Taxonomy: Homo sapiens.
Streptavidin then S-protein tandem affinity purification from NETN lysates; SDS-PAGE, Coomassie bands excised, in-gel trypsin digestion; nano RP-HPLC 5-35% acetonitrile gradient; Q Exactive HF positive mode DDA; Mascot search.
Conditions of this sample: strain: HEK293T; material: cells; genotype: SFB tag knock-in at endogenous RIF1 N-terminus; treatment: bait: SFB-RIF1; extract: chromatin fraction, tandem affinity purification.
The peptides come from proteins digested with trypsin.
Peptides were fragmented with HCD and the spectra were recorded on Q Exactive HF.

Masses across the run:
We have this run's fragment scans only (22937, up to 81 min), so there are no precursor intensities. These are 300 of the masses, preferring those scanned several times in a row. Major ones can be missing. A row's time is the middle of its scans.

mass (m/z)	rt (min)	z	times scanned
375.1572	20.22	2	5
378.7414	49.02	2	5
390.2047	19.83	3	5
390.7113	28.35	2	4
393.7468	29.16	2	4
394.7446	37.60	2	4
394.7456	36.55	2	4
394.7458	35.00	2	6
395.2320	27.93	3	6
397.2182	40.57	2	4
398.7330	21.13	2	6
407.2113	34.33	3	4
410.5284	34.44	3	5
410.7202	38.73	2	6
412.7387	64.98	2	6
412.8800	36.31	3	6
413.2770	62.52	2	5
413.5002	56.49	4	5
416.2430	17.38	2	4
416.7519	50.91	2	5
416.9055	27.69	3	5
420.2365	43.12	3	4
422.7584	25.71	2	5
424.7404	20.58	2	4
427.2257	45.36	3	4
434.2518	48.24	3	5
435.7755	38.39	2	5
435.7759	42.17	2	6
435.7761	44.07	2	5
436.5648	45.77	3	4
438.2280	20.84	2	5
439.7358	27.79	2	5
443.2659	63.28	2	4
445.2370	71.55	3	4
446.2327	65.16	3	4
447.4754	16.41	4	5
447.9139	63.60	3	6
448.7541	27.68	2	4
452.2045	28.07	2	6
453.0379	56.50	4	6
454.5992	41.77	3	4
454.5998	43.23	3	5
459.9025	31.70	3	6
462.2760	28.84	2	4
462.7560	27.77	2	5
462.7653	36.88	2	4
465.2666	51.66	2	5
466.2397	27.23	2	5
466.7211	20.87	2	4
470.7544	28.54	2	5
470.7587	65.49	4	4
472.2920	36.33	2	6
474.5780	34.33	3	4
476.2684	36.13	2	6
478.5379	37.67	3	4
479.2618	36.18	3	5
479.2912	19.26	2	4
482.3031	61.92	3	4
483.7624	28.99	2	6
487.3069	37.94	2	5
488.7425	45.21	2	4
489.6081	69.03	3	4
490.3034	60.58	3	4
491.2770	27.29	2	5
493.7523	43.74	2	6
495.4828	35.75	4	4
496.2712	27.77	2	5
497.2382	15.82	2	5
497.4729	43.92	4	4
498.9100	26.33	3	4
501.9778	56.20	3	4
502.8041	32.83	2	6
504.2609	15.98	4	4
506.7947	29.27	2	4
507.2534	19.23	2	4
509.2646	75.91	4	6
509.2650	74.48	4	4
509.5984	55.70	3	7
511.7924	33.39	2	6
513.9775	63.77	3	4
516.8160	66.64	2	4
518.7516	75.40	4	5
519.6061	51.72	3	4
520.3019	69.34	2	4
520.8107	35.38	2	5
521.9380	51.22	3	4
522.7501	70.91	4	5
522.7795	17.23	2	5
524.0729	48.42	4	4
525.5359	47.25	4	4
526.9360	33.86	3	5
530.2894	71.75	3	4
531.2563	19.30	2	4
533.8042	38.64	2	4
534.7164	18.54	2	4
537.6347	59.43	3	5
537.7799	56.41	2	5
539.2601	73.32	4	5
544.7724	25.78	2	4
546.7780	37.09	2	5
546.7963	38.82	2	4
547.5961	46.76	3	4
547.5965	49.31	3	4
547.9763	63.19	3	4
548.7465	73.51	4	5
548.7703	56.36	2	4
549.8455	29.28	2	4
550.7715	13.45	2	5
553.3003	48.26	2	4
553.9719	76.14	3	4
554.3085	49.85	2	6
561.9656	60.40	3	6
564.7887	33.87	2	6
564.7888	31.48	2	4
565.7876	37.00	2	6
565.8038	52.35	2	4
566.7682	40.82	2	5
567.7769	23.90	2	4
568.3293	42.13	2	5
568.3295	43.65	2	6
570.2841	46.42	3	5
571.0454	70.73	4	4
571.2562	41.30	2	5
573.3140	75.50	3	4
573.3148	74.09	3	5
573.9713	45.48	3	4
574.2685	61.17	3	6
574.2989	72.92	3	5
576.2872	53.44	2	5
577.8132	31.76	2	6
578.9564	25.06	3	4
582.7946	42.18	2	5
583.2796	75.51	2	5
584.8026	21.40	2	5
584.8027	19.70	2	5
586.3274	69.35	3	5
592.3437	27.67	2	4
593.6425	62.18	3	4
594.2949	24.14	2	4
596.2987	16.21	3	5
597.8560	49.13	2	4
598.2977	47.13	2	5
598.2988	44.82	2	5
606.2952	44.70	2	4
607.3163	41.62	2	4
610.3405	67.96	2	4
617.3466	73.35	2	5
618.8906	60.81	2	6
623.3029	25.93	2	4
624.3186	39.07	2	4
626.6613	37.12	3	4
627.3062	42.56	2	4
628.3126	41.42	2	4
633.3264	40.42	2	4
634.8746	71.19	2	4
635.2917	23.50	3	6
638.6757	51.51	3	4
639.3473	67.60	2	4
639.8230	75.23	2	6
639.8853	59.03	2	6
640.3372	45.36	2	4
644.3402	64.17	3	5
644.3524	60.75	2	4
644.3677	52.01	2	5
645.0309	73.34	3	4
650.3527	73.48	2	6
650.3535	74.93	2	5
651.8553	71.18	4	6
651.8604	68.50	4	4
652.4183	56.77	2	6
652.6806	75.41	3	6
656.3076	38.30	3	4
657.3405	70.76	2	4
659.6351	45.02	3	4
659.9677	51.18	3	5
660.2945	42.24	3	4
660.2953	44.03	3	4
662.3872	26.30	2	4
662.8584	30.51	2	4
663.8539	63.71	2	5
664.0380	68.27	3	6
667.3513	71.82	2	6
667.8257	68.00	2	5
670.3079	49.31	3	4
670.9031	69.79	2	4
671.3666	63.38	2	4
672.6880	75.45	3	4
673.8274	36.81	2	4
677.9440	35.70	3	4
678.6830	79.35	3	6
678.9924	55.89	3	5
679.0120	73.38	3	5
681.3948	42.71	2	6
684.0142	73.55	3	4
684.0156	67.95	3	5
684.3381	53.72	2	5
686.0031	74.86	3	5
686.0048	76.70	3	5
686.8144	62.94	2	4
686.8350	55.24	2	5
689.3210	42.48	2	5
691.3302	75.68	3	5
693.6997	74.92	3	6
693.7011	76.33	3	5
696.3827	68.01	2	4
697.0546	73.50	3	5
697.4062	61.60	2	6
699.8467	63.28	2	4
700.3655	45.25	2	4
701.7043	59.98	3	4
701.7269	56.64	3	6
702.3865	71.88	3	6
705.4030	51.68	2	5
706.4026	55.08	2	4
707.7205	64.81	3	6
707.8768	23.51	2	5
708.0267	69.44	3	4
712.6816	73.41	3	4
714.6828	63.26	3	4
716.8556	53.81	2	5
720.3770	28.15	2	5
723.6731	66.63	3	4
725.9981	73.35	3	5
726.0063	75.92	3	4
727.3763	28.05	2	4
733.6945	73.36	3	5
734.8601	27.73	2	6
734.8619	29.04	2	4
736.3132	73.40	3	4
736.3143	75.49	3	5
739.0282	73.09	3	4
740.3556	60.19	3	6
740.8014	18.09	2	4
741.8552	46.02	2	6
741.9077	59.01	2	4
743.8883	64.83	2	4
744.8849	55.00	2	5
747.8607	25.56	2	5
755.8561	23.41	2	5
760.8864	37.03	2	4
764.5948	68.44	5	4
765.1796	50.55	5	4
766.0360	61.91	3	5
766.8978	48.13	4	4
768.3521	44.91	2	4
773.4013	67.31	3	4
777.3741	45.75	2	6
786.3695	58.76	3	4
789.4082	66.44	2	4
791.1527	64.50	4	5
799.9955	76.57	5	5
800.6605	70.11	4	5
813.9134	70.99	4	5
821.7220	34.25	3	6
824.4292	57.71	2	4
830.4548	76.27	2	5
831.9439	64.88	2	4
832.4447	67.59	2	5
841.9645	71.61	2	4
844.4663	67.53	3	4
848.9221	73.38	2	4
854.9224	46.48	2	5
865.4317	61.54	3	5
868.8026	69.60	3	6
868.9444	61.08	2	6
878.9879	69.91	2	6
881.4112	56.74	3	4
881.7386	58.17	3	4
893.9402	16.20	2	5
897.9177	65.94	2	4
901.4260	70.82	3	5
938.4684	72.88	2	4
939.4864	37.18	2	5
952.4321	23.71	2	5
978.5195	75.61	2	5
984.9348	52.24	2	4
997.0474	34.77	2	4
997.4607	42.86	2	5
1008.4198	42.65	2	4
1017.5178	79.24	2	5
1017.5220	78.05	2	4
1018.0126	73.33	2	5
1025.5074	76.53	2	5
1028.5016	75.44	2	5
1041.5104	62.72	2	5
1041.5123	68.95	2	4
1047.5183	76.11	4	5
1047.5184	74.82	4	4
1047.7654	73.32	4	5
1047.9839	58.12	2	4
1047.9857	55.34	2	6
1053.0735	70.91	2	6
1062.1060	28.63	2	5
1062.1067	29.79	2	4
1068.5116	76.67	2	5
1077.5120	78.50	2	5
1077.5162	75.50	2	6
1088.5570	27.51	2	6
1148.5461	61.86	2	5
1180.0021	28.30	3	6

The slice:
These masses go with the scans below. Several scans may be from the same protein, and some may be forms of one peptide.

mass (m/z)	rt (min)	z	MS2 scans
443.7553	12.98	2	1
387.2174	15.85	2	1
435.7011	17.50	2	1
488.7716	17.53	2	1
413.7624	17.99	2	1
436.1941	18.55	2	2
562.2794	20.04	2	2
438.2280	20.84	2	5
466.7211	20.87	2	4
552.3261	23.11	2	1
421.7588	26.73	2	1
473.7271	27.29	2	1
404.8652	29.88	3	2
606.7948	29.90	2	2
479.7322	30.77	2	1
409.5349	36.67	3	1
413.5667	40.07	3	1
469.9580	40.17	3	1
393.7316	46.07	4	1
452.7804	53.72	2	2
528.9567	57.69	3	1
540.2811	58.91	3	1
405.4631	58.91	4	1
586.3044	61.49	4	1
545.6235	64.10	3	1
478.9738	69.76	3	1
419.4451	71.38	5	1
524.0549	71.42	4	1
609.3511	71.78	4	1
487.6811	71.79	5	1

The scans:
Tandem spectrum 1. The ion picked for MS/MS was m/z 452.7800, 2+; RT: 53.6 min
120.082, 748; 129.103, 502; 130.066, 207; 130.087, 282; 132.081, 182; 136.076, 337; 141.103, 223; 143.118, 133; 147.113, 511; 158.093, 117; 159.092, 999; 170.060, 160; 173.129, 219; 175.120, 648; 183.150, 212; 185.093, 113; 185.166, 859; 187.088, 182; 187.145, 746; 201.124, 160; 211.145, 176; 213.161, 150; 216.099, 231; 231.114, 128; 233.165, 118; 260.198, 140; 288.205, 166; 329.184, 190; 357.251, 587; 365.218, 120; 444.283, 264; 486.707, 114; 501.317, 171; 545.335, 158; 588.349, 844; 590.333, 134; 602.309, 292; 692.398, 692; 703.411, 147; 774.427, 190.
Ion assignments: 120.08 imm(F); 129.10 y1-H2O; 130.09 y1-NH3; 147.11 y1; 185.17 a2; 213.16 b2; 260.20 y2; 357.25 y3; 444.28 y4; 545.34 y5; 692.40 y6
Sequence: VIFTSPIK
Confidence: 98%
From: Exosome RNA helicase MTR4 (MTREX, P42285)

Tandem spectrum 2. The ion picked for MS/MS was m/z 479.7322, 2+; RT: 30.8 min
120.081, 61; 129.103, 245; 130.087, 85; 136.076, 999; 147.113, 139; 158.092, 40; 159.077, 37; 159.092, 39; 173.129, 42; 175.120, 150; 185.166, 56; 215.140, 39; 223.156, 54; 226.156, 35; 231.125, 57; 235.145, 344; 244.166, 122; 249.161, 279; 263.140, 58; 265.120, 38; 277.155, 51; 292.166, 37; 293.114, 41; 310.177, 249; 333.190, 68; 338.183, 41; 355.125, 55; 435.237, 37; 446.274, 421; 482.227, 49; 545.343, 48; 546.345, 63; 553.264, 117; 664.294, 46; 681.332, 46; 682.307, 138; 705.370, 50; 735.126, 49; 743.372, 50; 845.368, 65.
Ion assignments: 129.10 y1-H2O; 130.09 y1-NH3; 136.08 imm(Y); 147.11 y1; 249.16 a2; 265.12 internal-YE-CO; 277.16 b2; 292.17 y2-H2O; 293.11 internal-YE; 310.18 y2; 482.23 y4; 553.26 y5; 664.29 y6-H2O; 682.31 y6; 845.37 y7
Sequence: LYEAGDYK
Confidence: 99%
From: Calcineurin-binding protein cabin-1 (CABIN1, Q9Y6J0)

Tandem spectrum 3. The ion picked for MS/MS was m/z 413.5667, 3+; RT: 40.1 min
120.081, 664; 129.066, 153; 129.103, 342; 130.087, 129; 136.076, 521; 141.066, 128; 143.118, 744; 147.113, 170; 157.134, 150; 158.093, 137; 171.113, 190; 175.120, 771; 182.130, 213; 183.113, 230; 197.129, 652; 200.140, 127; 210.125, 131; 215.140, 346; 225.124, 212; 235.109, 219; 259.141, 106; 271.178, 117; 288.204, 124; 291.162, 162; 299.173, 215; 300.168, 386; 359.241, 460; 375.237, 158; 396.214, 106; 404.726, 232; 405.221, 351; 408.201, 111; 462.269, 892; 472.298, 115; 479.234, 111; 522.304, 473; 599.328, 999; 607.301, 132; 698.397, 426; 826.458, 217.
Ion assignments: 143.12 internal-LG-CO; 158.09 y1-NH3; 171.11 internal-LG; 175.12 y1; 215.14 a2; 225.12 b2-H2O; 259.14 y2-NH3; 291.16 y5-H2O 2+; 299.17 internal-GIQ; 300.17 y5 2+; 375.24 y3; 404.73 y7-H2O 2+; 405.22 y7-NH3 2+; 462.27 y4; 599.33 y5; 698.40 y6; 826.46 y7
Sequence: ELGIQVHSVTR
Confidence: 99%
From: Probable ATP-dependent RNA helicase DDX27 (DDX27, Q96GQ7)

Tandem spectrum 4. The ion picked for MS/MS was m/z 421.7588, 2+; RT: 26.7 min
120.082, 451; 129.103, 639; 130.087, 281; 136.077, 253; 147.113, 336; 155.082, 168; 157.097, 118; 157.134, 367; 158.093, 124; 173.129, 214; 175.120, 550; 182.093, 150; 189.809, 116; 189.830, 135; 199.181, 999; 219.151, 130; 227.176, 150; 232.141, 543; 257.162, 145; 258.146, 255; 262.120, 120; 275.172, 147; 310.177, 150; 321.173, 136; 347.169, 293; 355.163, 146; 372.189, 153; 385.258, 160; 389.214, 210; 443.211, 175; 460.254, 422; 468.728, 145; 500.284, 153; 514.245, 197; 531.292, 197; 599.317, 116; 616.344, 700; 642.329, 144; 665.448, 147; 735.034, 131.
Ion assignments: 129.10 y1-H2O; 130.09 y1-NH3; 147.11 y1; 199.18 a2; 227.18 b2; 257.16 y2-H2O; 258.15 y2-NH3; 275.17 y2; 372.19 y3-NH3; 389.21 y3; 460.25 y4; 599.32 y6-NH3; 616.34 y6
Sequence: LIGVANQK
Confidence: 99%
From: HEAT repeat-containing protein 1 (HEATR1, Q9H583)

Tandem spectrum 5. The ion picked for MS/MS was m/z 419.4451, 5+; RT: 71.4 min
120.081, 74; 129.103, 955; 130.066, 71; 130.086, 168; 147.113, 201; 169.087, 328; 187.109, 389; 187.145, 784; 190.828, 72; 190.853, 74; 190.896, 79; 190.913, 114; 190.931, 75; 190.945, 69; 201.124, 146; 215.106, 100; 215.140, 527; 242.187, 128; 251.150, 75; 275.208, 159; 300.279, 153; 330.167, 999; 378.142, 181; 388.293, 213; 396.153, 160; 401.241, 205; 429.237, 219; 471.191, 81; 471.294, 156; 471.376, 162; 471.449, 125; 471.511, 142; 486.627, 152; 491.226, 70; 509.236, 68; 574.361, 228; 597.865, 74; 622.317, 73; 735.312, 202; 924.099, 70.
Ion assignments: 129.10 y1-H2O; 130.09 y1-NH3; 147.11 y1; 187.15 a2; 215.14 b2; 242.19 internal-LK; 251.15 internal-HL; 275.21 y2; 330.17 b3; 378.14 internal-EEH-H2O; 388.29 y3; 396.15 internal-EEH; 401.24 a4; 429.24 b4; 509.24 internal-LEEH; 574.36 y5; 597.87 y10 2+
Sequence: TLDVVLEEHLKEIADLKK
Confidence: 90%
From: HEAT repeat-containing protein 1 (HEATR1, Q9H583)

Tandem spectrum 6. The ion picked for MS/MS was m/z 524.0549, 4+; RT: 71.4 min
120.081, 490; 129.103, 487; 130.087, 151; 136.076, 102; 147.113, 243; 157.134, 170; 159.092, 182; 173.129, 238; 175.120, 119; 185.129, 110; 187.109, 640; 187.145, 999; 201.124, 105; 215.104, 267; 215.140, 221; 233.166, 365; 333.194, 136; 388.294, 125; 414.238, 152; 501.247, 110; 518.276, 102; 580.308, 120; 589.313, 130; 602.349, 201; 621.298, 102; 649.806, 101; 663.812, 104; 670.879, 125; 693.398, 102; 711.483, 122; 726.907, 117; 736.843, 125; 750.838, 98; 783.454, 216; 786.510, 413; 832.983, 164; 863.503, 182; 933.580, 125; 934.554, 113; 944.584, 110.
The same neutral mass as scan 5, in a different charge state and at about the same time. Shared peaks include that scan's b2, y1 and y3.
Ion assignments: 129.10 y1-H2O; 130.09 y1-NH3; 147.11 y1; 187.15 a2; 215.14 b2; 388.29 y3; 726.91 y12 2+; 783.45 y13 2+; 832.98 y14 2+; 944.58 y8
Sequence: TLDVVLEEHLKEIADLKK
Confidence: 90%
From: HEAT repeat-containing protein 1 (HEATR1, Q9H583)

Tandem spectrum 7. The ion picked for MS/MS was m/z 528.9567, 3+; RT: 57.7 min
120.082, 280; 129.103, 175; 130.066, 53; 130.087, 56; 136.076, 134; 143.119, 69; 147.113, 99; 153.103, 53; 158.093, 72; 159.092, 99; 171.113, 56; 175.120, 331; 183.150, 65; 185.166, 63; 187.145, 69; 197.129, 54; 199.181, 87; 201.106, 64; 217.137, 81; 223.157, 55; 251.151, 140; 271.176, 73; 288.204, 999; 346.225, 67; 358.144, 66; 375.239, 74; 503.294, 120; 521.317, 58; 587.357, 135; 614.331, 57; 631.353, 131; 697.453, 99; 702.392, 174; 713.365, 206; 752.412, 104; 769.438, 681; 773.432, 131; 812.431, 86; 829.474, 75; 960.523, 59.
Ion assignments: 120.08 imm(F); 143.12 internal-VA-CO; 158.09 y1-NH3; 171.11 internal-VA; 175.12 y1; 223.16 a2; 251.15 b2; 271.18 y2-NH3; 288.20 y2; 346.23 b3-H2O; 375.24 y3; 503.29 y4; 614.33 y5-NH3; 631.35 y5; 702.39 y6; 713.37 b6; 773.43 y7; 812.43 b7
Sequence: HLLFSDVAAQQSLR
Confidence: 99%
From: Leucine-rich repeat-containing protein 41 (LRRC41, Q15345)

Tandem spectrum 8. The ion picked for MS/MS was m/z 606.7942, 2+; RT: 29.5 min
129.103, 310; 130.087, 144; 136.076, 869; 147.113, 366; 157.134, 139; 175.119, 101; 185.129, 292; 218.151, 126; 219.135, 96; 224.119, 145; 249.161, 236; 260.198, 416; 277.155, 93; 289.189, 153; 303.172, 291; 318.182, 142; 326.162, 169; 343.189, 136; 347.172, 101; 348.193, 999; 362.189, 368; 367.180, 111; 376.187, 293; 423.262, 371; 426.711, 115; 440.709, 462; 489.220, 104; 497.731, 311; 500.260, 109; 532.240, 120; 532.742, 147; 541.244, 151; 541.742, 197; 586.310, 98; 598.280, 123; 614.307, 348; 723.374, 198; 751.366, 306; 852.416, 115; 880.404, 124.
Ion assignments: 219.14 y2; 326.16 b2-NH3; 343.19 b2; 367.18 b6-H2O 2+; 376.19 b6 2+; 440.71 b7 2+; 489.22 b8-NH3 2+; 497.73 b8 2+; 532.24 b9-H2O 2+; 532.74 b9-H2O 2+ iso1; 541.24 b9 2+; 541.74 b9 2+ iso1; 586.31 a5; 598.28 precursor-NH3 2+; 614.31 b5; 723.37 a6; 751.37 b6; 852.42 a7; 880.40 b7
Sequence: WRSPSHENSI
Confidence: 99%
From: Telomere-associated protein RIF1 (RIF1, Q5UIP0)

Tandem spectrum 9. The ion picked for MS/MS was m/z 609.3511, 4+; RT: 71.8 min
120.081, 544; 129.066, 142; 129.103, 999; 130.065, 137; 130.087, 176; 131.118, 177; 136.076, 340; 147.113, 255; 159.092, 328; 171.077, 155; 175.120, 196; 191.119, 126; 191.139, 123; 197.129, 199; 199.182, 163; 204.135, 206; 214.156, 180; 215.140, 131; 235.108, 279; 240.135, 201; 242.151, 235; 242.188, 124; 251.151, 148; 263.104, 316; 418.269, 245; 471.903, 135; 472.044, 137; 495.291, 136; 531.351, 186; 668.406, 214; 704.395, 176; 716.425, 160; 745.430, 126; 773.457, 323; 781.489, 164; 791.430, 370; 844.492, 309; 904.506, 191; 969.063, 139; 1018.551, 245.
Ion assignments: 129.10 y1-H2O; 130.09 y1-NH3; 147.11 y1; 204.14 y2; 214.16 a2; 242.15 b2; 418.27 y4; 531.35 y5; 668.41 y6; 781.49 y7
Sequence: IQKEPTAVLKDEAMVLHLTLGK
Confidence: 90%
From: HEAT repeat-containing protein 1 (HEATR1, Q9H583)

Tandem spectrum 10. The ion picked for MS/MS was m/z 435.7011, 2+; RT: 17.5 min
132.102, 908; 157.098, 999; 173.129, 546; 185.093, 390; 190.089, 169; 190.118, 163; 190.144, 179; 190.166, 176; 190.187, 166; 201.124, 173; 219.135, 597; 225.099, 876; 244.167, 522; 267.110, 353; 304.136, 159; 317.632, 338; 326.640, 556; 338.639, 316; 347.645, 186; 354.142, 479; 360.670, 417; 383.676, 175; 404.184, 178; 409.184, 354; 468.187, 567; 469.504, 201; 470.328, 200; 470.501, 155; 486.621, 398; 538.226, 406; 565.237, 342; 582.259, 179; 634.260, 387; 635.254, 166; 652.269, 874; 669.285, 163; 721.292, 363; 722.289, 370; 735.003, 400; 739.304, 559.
Against scan 8, the neutral mass is about 342.19 Da lighter. Shared peaks include scan 8's y2. Moved by the same mass, divided by the ion's charge: that scan's b6 to 409.18 (b4 here), b7 to 538.23 (b5 here), b8 2+ to 326.64 (b6 2+ here).
Ion assignments: 132.10 y1; 157.10 a2; 185.09 b2; 201.12 y2-H2O; 219.14 y2; 225.10 internal-SH; 267.11 internal-HE; 317.63 b6-H2O 2+; 326.64 b6 2+; 354.14 internal-SHE; 383.68 y7-NH3 2+; 409.18 b4; 468.19 internal-SHEN; 538.23 b5; 565.24 internal-PSHEN; 582.26 y5-NH3; 634.26 b6-H2O; 652.27 b6; 669.29 y6-NH3; 721.29 b7-H2O; 739.30 b7
Sequence: SPSHENSI
Confidence: 95%
From: Telomere-associated protein RIF1 (RIF1, Q5UIP0)

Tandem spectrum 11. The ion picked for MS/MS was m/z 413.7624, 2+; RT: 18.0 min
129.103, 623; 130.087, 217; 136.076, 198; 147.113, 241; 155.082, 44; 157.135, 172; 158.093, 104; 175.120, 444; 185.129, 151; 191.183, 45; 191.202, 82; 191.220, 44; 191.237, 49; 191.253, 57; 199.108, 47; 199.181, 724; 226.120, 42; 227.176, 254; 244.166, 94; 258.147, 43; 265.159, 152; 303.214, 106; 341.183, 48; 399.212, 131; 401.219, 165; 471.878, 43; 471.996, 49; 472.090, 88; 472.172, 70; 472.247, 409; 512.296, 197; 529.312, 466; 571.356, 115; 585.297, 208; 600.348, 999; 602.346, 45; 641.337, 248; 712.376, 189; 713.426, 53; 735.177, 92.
Ion assignments: 129.10 y1-H2O; 130.09 y1-NH3; 147.11 y1; 157.14 internal-IA-CO; 185.13 internal-IA; 199.18 a2; 227.18 b2; 265.16 y4 2+; 303.21 y2; 529.31 y4; 600.35 y5; 713.43 y6
Sequence: LIAPERK
Confidence: 98%
From: HEAT repeat-containing protein 1 (HEATR1, Q9H583)

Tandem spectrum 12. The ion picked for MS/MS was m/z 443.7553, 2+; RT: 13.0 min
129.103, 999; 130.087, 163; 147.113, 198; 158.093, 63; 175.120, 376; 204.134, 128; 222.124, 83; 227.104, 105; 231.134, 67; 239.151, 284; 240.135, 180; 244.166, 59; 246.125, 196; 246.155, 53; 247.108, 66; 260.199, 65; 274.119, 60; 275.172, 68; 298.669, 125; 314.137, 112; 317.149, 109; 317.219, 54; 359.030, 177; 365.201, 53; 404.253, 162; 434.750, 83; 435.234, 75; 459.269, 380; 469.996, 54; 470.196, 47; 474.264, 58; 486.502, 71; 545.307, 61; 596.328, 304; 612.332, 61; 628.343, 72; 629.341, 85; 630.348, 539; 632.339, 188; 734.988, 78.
Ion assignments: 129.10 y1-H2O; 130.09 y1-NH3; 147.11 y1; 204.13 y2; 239.15 b2-H2O; 240.14 b2-NH3; 314.14 internal-PES; 317.22 y3; 404.25 y4; 434.75 precursor-H2O 2+; 612.33 y6-H2O; 630.35 y6
Sequence: QKPESLGK
Confidence: 99%
From: HEAT repeat-containing protein 1 (HEATR1, Q9H583)

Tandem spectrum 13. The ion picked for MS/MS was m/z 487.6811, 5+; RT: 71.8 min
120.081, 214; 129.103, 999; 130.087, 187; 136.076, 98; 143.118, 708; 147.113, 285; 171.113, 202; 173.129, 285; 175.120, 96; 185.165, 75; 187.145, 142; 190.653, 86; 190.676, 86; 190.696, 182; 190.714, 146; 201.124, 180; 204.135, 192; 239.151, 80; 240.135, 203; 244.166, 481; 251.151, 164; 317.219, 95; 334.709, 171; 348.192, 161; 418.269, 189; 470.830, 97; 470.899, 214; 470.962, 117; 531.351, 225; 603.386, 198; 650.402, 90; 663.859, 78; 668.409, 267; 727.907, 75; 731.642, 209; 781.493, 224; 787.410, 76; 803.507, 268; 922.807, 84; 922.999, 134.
Same neutral mass as scan 9, at another charge and at about the same time. Shared peaks include that scan's y1, y2, y4, y5, y6 and y7.
Ion assignments: 129.10 y1-H2O; 130.09 y1-NH3; 147.11 y1; 201.12 y4-NH3 2+; 204.14 y2; 317.22 y3; 334.71 y6 2+; 418.27 y4; 531.35 y5; 650.40 y6-H2O; 663.86 y12 2+; 668.41 y6; 727.91 y13 2+; 781.49 y7
Sequence: IQKEPTAVLKDEAMVLHLTLGK
Confidence: 90%
From: HEAT repeat-containing protein 1 (HEATR1, Q9H583)

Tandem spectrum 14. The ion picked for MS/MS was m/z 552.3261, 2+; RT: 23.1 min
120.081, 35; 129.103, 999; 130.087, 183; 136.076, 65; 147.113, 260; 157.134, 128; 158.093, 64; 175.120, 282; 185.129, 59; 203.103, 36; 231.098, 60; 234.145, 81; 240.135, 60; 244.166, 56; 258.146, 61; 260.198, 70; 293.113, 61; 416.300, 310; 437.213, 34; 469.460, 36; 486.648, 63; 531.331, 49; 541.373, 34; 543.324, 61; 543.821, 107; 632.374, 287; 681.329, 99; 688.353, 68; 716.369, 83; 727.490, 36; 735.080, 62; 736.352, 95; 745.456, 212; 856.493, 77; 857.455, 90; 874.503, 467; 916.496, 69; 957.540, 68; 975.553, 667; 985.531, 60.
Ion assignments: 158.09 y1-NH3; 175.12 y1; 203.10 internal-TE-CO; 231.10 internal-TE; 416.30 y3; 531.33 y4; 543.32 precursor-H2O 2+; 543.82 precursor-NH3 2+; 632.37 y5; 688.35 b6; 745.46 y6; 856.49 y7-H2O; 874.50 y7; 957.54 y8-H2O; 975.55 y8
Sequence: KTEITDKLR
Confidence: 99%
From: RuvB-like 1 (RUVBL1, Q9Y265)

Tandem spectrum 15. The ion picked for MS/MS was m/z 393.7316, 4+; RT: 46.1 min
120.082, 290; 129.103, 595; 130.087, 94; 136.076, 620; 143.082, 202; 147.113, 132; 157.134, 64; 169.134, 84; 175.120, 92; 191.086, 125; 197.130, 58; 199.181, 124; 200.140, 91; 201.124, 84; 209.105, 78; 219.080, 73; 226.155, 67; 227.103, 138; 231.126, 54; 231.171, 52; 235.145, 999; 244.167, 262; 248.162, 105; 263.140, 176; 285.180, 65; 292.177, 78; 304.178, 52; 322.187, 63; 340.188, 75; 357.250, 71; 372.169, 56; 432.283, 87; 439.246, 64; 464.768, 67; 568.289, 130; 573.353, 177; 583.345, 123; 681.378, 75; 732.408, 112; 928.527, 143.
Ion assignments: 129.10 y1-H2O; 130.09 y1-NH3; 136.08 imm(Y); 147.11 y1; 199.18 a2; 248.16 y2; 322.19 internal-HAI; 372.17 internal-YHA; 432.28 y4; 464.77 y8 2+; 568.29 internal-PVYHA; 681.38 internal-PVYHAI; 732.41 y6; 928.53 y8
Sequence: LLSMAKPVYHAITK
Confidence: 90%
From: U5 small nuclear ribonucleoprotein 200 kDa helicase (SNRNP200, O75643)

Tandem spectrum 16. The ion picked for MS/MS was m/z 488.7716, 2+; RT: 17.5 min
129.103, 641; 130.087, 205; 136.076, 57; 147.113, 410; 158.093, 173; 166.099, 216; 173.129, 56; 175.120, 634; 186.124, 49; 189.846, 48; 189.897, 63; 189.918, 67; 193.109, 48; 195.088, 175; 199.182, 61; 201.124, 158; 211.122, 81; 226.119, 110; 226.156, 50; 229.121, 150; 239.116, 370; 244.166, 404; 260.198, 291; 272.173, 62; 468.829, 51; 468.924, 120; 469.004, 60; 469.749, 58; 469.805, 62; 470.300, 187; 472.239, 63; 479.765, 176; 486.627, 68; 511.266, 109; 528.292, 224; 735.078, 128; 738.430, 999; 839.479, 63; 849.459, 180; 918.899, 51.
Ion assignments: 158.09 y1-NH3; 175.12 y1; 211.12 a2; 239.12 b2; 479.77 precursor-H2O 2+; 511.27 y4-NH3; 528.29 y4; 738.43 y6; 839.48 y7
Sequence: HTPLPQQR
Confidence: 75%
Alternatives: another sequence or form - 25%
From: Telomere length regulation protein TEL2 homolog (TELO2, Q9Y4R8), if the peptide is right

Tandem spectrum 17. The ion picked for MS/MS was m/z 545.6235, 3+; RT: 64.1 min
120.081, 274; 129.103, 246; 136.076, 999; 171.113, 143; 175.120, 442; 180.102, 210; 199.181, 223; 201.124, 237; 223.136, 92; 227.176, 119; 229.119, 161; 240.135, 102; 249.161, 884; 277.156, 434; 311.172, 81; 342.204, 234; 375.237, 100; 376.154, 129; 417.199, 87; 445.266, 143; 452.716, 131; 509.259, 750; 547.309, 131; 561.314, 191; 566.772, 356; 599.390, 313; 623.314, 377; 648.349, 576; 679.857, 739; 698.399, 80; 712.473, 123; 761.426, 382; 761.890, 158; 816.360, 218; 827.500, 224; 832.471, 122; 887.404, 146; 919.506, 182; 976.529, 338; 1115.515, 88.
Ion assignments: 136.08 imm(Y); 175.12 y1; 199.18 internal-LI-CO; 201.12 internal-ID-CO; 223.14 y3 2+; 227.18 internal-LI; 229.12 internal-ID; 249.16 a2; 277.16 b2; 342.20 internal-LID; 417.20 y7 2+; 445.27 y3; 452.72 y8 2+; 509.26 y9 2+; 566.77 y10 2+; 623.31 y11 2+; 679.86 y12 2+; 816.36 y7-NH3; 887.40 y8-NH3; 1115.52 y10-NH3
Sequence: LYLIDLAGSEDNRR
Confidence: 99%
From: Kinesin-like protein KIF22 (KIF22, Q14807)

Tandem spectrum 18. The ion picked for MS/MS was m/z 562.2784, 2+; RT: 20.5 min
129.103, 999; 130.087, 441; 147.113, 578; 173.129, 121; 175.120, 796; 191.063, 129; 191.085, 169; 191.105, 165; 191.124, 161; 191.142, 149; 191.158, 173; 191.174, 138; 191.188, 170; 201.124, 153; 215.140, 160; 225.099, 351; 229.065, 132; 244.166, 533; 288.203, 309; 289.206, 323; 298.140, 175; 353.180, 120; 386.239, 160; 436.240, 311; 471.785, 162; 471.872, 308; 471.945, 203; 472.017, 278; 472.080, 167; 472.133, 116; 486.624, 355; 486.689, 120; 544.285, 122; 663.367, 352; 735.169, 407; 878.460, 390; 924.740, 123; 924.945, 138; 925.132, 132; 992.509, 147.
Ion assignments: 129.10 y1-H2O; 130.09 y1-NH3; 147.11 y1; 229.07 b2-NH3; 436.24 y4; 663.37 y6; 878.46 y8; 992.51 y9
Sequence: MNSQNLSTTK
Confidence: 99%
From: WD repeat-containing protein 89 (WDR89, Q96FK6)

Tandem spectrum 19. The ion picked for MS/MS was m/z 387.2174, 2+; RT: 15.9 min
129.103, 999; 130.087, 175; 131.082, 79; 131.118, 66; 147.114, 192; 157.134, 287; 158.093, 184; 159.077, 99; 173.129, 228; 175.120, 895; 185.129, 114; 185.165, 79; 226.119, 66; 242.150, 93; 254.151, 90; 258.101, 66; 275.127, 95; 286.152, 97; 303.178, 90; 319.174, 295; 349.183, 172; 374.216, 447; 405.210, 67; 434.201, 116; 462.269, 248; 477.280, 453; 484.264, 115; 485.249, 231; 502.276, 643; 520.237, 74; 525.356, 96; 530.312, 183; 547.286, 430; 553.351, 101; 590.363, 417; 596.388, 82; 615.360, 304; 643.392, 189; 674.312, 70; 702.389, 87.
Ion assignments: 131.08 a2; 158.09 y1-NH3; 159.08 b2; 175.12 y1; 254.15 b3-H2O; 286.15 y2-NH3; 303.18 y2; 374.22 y3; 484.26 y4-H2O; 485.25 y4-NH3; 502.28 y4; 615.36 y5; 702.39 y6
Sequence: ASLQAQR
Confidence: 99%
From: Glutamine and serine-rich protein 1 (QSER1, Q2KHR3) (or a close relative)

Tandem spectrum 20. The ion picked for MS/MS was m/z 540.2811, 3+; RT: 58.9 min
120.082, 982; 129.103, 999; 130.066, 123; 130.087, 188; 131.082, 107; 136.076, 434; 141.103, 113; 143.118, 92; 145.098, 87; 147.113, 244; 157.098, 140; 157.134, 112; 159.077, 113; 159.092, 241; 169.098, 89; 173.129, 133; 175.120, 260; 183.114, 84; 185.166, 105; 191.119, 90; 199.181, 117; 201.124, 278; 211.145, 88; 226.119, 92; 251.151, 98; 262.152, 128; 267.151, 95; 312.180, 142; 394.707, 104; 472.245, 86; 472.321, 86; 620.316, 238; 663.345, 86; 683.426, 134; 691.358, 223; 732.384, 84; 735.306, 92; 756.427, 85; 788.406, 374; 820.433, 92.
Ion assignments: 120.08 imm(F); 129.10 a2; 130.09 y1-NH3; 147.11 y1; 157.10 b2; 159.09 imm(W); 226.12 b3-H2O
Sequence: GVSAFSTWEKELHK
Confidence: 60%
Alternatives: another sequence or form - 40%
From: Transcription elongation regulator 1 (TCERG1, O14776) (or a close relative), if the peptide is right

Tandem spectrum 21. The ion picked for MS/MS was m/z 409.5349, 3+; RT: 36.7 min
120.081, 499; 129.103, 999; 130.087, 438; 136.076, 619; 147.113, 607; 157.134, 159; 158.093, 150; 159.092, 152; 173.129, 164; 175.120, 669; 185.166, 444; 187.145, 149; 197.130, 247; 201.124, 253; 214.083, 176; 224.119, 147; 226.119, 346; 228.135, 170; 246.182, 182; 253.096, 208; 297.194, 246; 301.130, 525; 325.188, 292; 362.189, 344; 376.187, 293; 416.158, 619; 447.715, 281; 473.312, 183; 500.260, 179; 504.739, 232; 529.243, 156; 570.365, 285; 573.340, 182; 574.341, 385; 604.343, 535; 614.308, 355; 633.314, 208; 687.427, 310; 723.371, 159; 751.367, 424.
Ion assignments: 159.09 imm(W); 201.12 y2-H2O; 376.19 b6 2+; 447.72 b7 2+; 504.74 b8 2+; 614.31 b5; 723.37 a6; 751.37 b6
Sequence: WRSPSHE[+14.0157]NSI
Confidence: 40%
Alternatives: another sequence or form - 60%
From: Telomere-associated protein RIF1 (RIF1, Q5UIP0), if the peptide is right

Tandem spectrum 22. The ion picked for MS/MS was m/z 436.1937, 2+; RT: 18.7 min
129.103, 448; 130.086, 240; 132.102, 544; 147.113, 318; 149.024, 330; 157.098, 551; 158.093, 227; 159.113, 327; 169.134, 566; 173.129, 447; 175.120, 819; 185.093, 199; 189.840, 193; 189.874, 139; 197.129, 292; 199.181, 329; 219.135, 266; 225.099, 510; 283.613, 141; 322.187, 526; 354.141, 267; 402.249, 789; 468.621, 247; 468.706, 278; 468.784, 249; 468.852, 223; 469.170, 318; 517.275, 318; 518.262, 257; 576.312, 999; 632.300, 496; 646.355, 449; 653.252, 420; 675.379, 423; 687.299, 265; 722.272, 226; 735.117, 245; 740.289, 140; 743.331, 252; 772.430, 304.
Ion assignments: 132.10 y1; 157.10 a2; 185.09 b2; 219.14 y2; 653.25 b6; 687.30 y6; 722.27 b7-H2O; 740.29 b7
Sequence: SPSHEN[+0.9840]SI
Confidence: 35%
Alternatives: another sequence or form - 65%
From: Telomere-associated protein RIF1 (RIF1, Q5UIP0), if the peptide is right

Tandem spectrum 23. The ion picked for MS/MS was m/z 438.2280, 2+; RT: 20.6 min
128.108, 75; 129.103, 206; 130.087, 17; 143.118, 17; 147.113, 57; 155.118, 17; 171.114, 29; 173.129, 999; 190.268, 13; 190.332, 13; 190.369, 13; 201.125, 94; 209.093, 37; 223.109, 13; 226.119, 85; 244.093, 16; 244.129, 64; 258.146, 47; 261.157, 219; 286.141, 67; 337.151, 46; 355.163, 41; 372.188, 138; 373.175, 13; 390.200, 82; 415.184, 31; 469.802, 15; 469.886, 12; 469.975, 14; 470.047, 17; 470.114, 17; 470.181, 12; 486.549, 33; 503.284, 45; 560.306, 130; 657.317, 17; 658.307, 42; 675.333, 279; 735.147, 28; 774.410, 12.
Ion assignments: 129.10 y1-H2O; 130.09 y1-NH3; 143.12 internal-GI-CO; 147.11 y1; 171.11 internal-GI; 173.13 a2; 201.13 b2; 244.09 internal-EN; 244.13 y2-NH3; 261.16 y2; 286.14 internal-N[+0.9840]GI; 355.16 b4-H2O; 372.19 y3-H2O; 373.18 b4; 390.20 y3; 415.18 internal-N[+0.9840]GIE; 503.28 y4; 560.31 y5; 657.32 y6-H2O; 658.31 y6-NH3; 675.33 y6
Sequence: TVN[+0.9840]GIENK
Confidence: 99%
From: Telomere-associated protein RIF1 (RIF1, Q5UIP0)

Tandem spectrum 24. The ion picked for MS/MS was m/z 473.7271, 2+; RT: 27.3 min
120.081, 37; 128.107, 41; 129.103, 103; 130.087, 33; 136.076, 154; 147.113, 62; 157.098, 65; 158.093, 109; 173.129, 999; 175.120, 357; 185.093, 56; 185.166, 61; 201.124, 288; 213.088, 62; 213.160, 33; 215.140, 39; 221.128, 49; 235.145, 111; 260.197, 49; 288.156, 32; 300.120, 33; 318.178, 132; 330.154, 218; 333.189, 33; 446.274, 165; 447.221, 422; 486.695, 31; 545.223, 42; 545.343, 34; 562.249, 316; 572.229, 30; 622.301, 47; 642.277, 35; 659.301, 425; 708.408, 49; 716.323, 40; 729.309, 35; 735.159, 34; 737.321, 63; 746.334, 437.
Ion assignments: 157.10 internal-SP-CO; 158.09 y1-NH3; 173.13 a2; 175.12 y1; 185.09 internal-SP; 201.12 b2; 213.09 internal-PD; 288.16 b3; 300.12 internal-SPD; 318.18 y2; 330.15 y5 2+; 447.22 y3; 545.22 y4-NH3; 562.25 y4; 642.28 y5-NH3; 659.30 y5; 729.31 y6-NH3; 746.33 y6
Sequence: SLSPDEE[+14.0157]R
Confidence: 85%
Alternatives: another sequence or form - 15%
From: Telomere-associated protein RIF1 (RIF1, Q5UIP0)

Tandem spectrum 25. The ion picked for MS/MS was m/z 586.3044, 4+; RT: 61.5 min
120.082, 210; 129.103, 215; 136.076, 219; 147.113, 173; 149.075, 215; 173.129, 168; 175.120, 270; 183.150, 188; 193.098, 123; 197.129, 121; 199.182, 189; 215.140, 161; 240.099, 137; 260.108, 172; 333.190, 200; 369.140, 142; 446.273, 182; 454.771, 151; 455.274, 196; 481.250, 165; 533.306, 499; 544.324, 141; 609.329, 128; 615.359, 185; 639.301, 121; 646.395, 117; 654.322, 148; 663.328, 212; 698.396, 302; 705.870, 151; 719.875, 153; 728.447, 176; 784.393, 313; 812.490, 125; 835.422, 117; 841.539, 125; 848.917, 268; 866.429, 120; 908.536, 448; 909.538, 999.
Ion assignments: 175.12 y1; 333.19 y3; 446.27 y4; 533.31 y5; 646.40 y6; 654.32 b12-H2O 2+; 663.33 b12 2+; 719.88 b13 2+; 784.39 b14 2+; 848.92 b15 2+
Sequence: DRGPESRPTELSLEELSISAR
Confidence: 90%
From: Calcineurin-binding protein cabin-1 (CABIN1, Q9Y6J0)

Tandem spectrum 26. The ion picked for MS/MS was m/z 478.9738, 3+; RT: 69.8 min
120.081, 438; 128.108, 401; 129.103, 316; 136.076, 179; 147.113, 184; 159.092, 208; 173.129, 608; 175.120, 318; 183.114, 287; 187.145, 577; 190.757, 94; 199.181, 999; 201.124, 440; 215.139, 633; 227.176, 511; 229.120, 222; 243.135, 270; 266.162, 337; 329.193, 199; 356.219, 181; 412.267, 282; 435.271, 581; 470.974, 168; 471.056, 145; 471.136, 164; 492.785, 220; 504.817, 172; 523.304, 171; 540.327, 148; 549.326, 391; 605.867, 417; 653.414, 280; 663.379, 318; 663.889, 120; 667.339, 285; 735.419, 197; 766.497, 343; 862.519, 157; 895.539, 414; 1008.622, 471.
Ion assignments: 129.10 y1-H2O; 147.11 y1; 173.13 a2; 183.11 b2-H2O; 201.12 b2; 356.22 internal-ILE; 412.27 y3; 504.82 y8 2+; 523.30 y4-NH3; 540.33 y4; 653.41 y5; 766.50 y6; 895.54 y7; 1008.62 y8
Sequence: VTLILELLQHKK
Confidence: 99%
From: HEAT repeat-containing protein 1 (HEATR1, Q9H583)

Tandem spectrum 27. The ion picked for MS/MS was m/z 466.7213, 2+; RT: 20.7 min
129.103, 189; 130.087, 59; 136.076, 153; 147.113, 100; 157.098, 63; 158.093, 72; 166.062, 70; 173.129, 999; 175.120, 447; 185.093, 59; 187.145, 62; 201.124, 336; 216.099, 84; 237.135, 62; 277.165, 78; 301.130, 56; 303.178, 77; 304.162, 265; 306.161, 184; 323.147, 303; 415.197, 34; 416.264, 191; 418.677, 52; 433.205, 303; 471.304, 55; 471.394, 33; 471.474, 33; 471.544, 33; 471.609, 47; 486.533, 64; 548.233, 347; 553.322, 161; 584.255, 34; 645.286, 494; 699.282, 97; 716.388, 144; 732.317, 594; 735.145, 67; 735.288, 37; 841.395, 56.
Relative to scan 24, this peptide measures about 14.01 Da lighter. The peaks in common include that scan's b2 and y1. Moved by the same mass, divided by the ion's charge: that scan's y2 to 304.16, y3 to 433.21, y4 to 548.23, y5 to 645.29, y5 2+ to 323.15.
Ion assignments: 157.10 internal-SP-CO; 158.09 y1-NH3; 173.13 a2; 175.12 y1; 185.09 internal-SP; 201.12 b2; 304.16 y2; 323.15 y5 2+; 415.20 y3-H2O; 433.21 y3; 548.23 y4; 645.29 y5; 732.32 y6
Sequence: SLSPDEER
Confidence: 99%
From: Telomere-associated protein RIF1 (RIF1, Q5UIP0)

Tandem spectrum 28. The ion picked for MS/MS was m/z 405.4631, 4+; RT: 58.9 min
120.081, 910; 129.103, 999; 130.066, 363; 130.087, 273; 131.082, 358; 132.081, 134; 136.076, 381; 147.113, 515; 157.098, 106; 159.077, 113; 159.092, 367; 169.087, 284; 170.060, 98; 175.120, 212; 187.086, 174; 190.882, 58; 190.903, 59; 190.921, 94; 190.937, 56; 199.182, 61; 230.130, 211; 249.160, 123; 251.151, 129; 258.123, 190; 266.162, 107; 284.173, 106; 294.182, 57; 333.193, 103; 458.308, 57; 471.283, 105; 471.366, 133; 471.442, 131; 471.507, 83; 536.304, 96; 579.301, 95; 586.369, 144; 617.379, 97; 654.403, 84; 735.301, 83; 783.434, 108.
Ion assignments: 120.08 imm(F); 129.10 a2; 130.09 y1-NH3; 131.08 internal-SA-CO; 147.11 y1; 157.10 b2; 159.08 internal-SA; 159.09 imm(W); 251.15 internal-LH; 266.16 y2-H2O; 284.17 y2; 579.30 y9 2+; 654.40 y5; 783.43 y6
Sequence: GVSAFSTWEKELHK
Confidence: 90%
From: Transcription elongation regulator 1 (TCERG1, O14776) (or a close relative)

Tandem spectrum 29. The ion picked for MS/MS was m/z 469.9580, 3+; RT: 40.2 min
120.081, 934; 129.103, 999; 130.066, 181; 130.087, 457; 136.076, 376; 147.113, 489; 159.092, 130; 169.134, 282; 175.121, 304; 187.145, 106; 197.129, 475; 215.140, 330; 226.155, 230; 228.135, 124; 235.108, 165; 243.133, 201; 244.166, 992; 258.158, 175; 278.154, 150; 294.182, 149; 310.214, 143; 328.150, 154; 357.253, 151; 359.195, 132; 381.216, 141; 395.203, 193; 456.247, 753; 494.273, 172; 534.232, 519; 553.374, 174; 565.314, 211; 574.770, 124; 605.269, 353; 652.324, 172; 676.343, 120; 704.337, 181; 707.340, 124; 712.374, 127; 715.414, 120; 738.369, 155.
Ion assignments: 129.10 y1-H2O; 130.09 y1-NH3; 147.11 y1; 226.16 y2-H2O; 244.17 y2; 357.25 y3; 553.37 y5
Sequence: KLNKEELPVIPK
Confidence: 90%
From: Coiled-coil domain-containing protein 86 (CCDC86, Q9H6F5)
Further peaks fit a co-eluting peptide: RFDDAVVQSDMK, 3+, precursor 470.89. Ions: 278.15 y2; 534.23 b4; 605.27 b5; 704.34 b6; 707.34 y6

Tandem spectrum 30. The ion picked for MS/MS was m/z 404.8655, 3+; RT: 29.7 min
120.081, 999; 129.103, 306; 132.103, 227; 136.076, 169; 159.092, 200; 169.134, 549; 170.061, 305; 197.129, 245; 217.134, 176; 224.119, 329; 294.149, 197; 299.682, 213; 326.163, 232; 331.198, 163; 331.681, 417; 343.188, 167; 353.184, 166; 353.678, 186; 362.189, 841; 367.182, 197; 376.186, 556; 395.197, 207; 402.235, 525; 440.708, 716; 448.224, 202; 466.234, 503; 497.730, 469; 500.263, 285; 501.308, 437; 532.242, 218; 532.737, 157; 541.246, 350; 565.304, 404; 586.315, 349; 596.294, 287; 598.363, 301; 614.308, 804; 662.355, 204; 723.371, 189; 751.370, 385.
The same neutral mass as scan 8, at another charge and at about the same time. Recurring here: that scan's b2, b5, b6, b6 2+, b7 2+, b8 2+ and b9 2+.
Ion assignments: 132.10 y1; 159.09 imm(W); 326.16 b2-NH3; 343.19 b2; 367.18 b6-H2O 2+; 376.19 b6 2+; 440.71 b7 2+; 497.73 b8 2+; 532.24 b9-H2O 2+; 532.74 b9-NH3 2+; 541.25 b9 2+; 586.32 a5; 596.29 b5-H2O; 614.31 b5; 723.37 a6; 751.37 b6
Sequence: WRSPSHENSI
Confidence: 99%
From: Telomere-associated protein RIF1 (RIF1, Q5UIP0)
Further peaks fit a co-eluting peptide: FPVATM[+15.9949]K, 2+, precursor 405.22. Ions: 294.15 y2; 395.20 y3; 466.23 y4; 565.30 y5; 662.36 y6

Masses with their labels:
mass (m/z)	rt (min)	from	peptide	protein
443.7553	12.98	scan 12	QKPESLGK	HEATR1
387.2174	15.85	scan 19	ASLQAQR	QSER1 (or a close relative)
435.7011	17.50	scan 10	SPSHENSI	RIF1
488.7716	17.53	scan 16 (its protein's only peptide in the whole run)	HTPLPQQR (uncertain)	TELO2, if the peptide is right (rests on one peptide)
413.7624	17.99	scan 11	LIAPERK	HEATR1
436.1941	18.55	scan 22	SPSHEN[+0.9840]SI (only a guess)	RIF1, if the peptide is right
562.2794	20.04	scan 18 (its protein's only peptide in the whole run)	MNSQNLSTTK	WDR89 (rests on one peptide)
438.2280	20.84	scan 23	TVN[+0.9840]GIENK	RIF1
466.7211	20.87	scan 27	SLSPDEER	RIF1
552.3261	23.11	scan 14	KTEITDKLR	RUVBL1
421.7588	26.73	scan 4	LIGVANQK	HEATR1
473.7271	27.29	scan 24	SLSPDEE[+14.0157]R	RIF1
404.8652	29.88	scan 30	WRSPSHENSI	RIF1
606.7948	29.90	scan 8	WRSPSHENSI	RIF1
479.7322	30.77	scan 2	LYEAGDYK	CABIN1
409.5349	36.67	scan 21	WRSPSHE[+14.0157]NSI (only a guess)	RIF1, if the peptide is right
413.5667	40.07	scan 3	ELGIQVHSVTR	DDX27
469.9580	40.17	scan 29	KLNKEELPVIPK	CCDC86
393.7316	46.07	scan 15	LLSMAKPVYHAITK	SNRNP200
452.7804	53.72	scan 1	VIFTSPIK	MTREX
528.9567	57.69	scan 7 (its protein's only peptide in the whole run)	HLLFSDVAAQQSLR	LRRC41 (rests on one peptide)
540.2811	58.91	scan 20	GVSAFSTWEKELHK (uncertain)	TCERG1 (or a close relative), if the peptide is right
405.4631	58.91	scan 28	GVSAFSTWEKELHK	TCERG1 (or a close relative)
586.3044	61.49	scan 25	DRGPESRPTELSLEELSISAR	CABIN1
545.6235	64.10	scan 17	LYLIDLAGSEDNRR	KIF22
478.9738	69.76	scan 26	VTLILELLQHKK	HEATR1
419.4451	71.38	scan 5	TLDVVLEEHLKEIADLKK	HEATR1
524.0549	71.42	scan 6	TLDVVLEEHLKEIADLKK	HEATR1
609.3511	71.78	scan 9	IQKEPTAVLKDEAMVLHLTLGK	HEATR1
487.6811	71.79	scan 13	IQKEPTAVLKDEAMVLHLTLGK	HEATR1

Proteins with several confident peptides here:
- Scans 2 and 25: 2 peptides of Calcineurin-binding protein cabin-1 (CABIN1, Q9Y6J0). These scans cover residues 699-706 and 1787-1807 of its 2220 residues.
- Scans 4, 5, 6, 9, 11, 12, 13 and 26: 6 peptides of HEAT repeat-containing protein 1 (HEATR1, Q9H583). These scans cover residues 311-318, 439-456, 656-663, 1045-1066, 1207-1218 and 1699-1705 of its 2144 residues.
- Scans 8, 10, 23, 24, 27 and 30: 4 peptides of Telomere-associated protein RIF1 (RIF1, Q5UIP0). These scans cover residues 2383-2398 and 2463-2472 of its 2472 residues. Scans 21 and 22 may belong here too.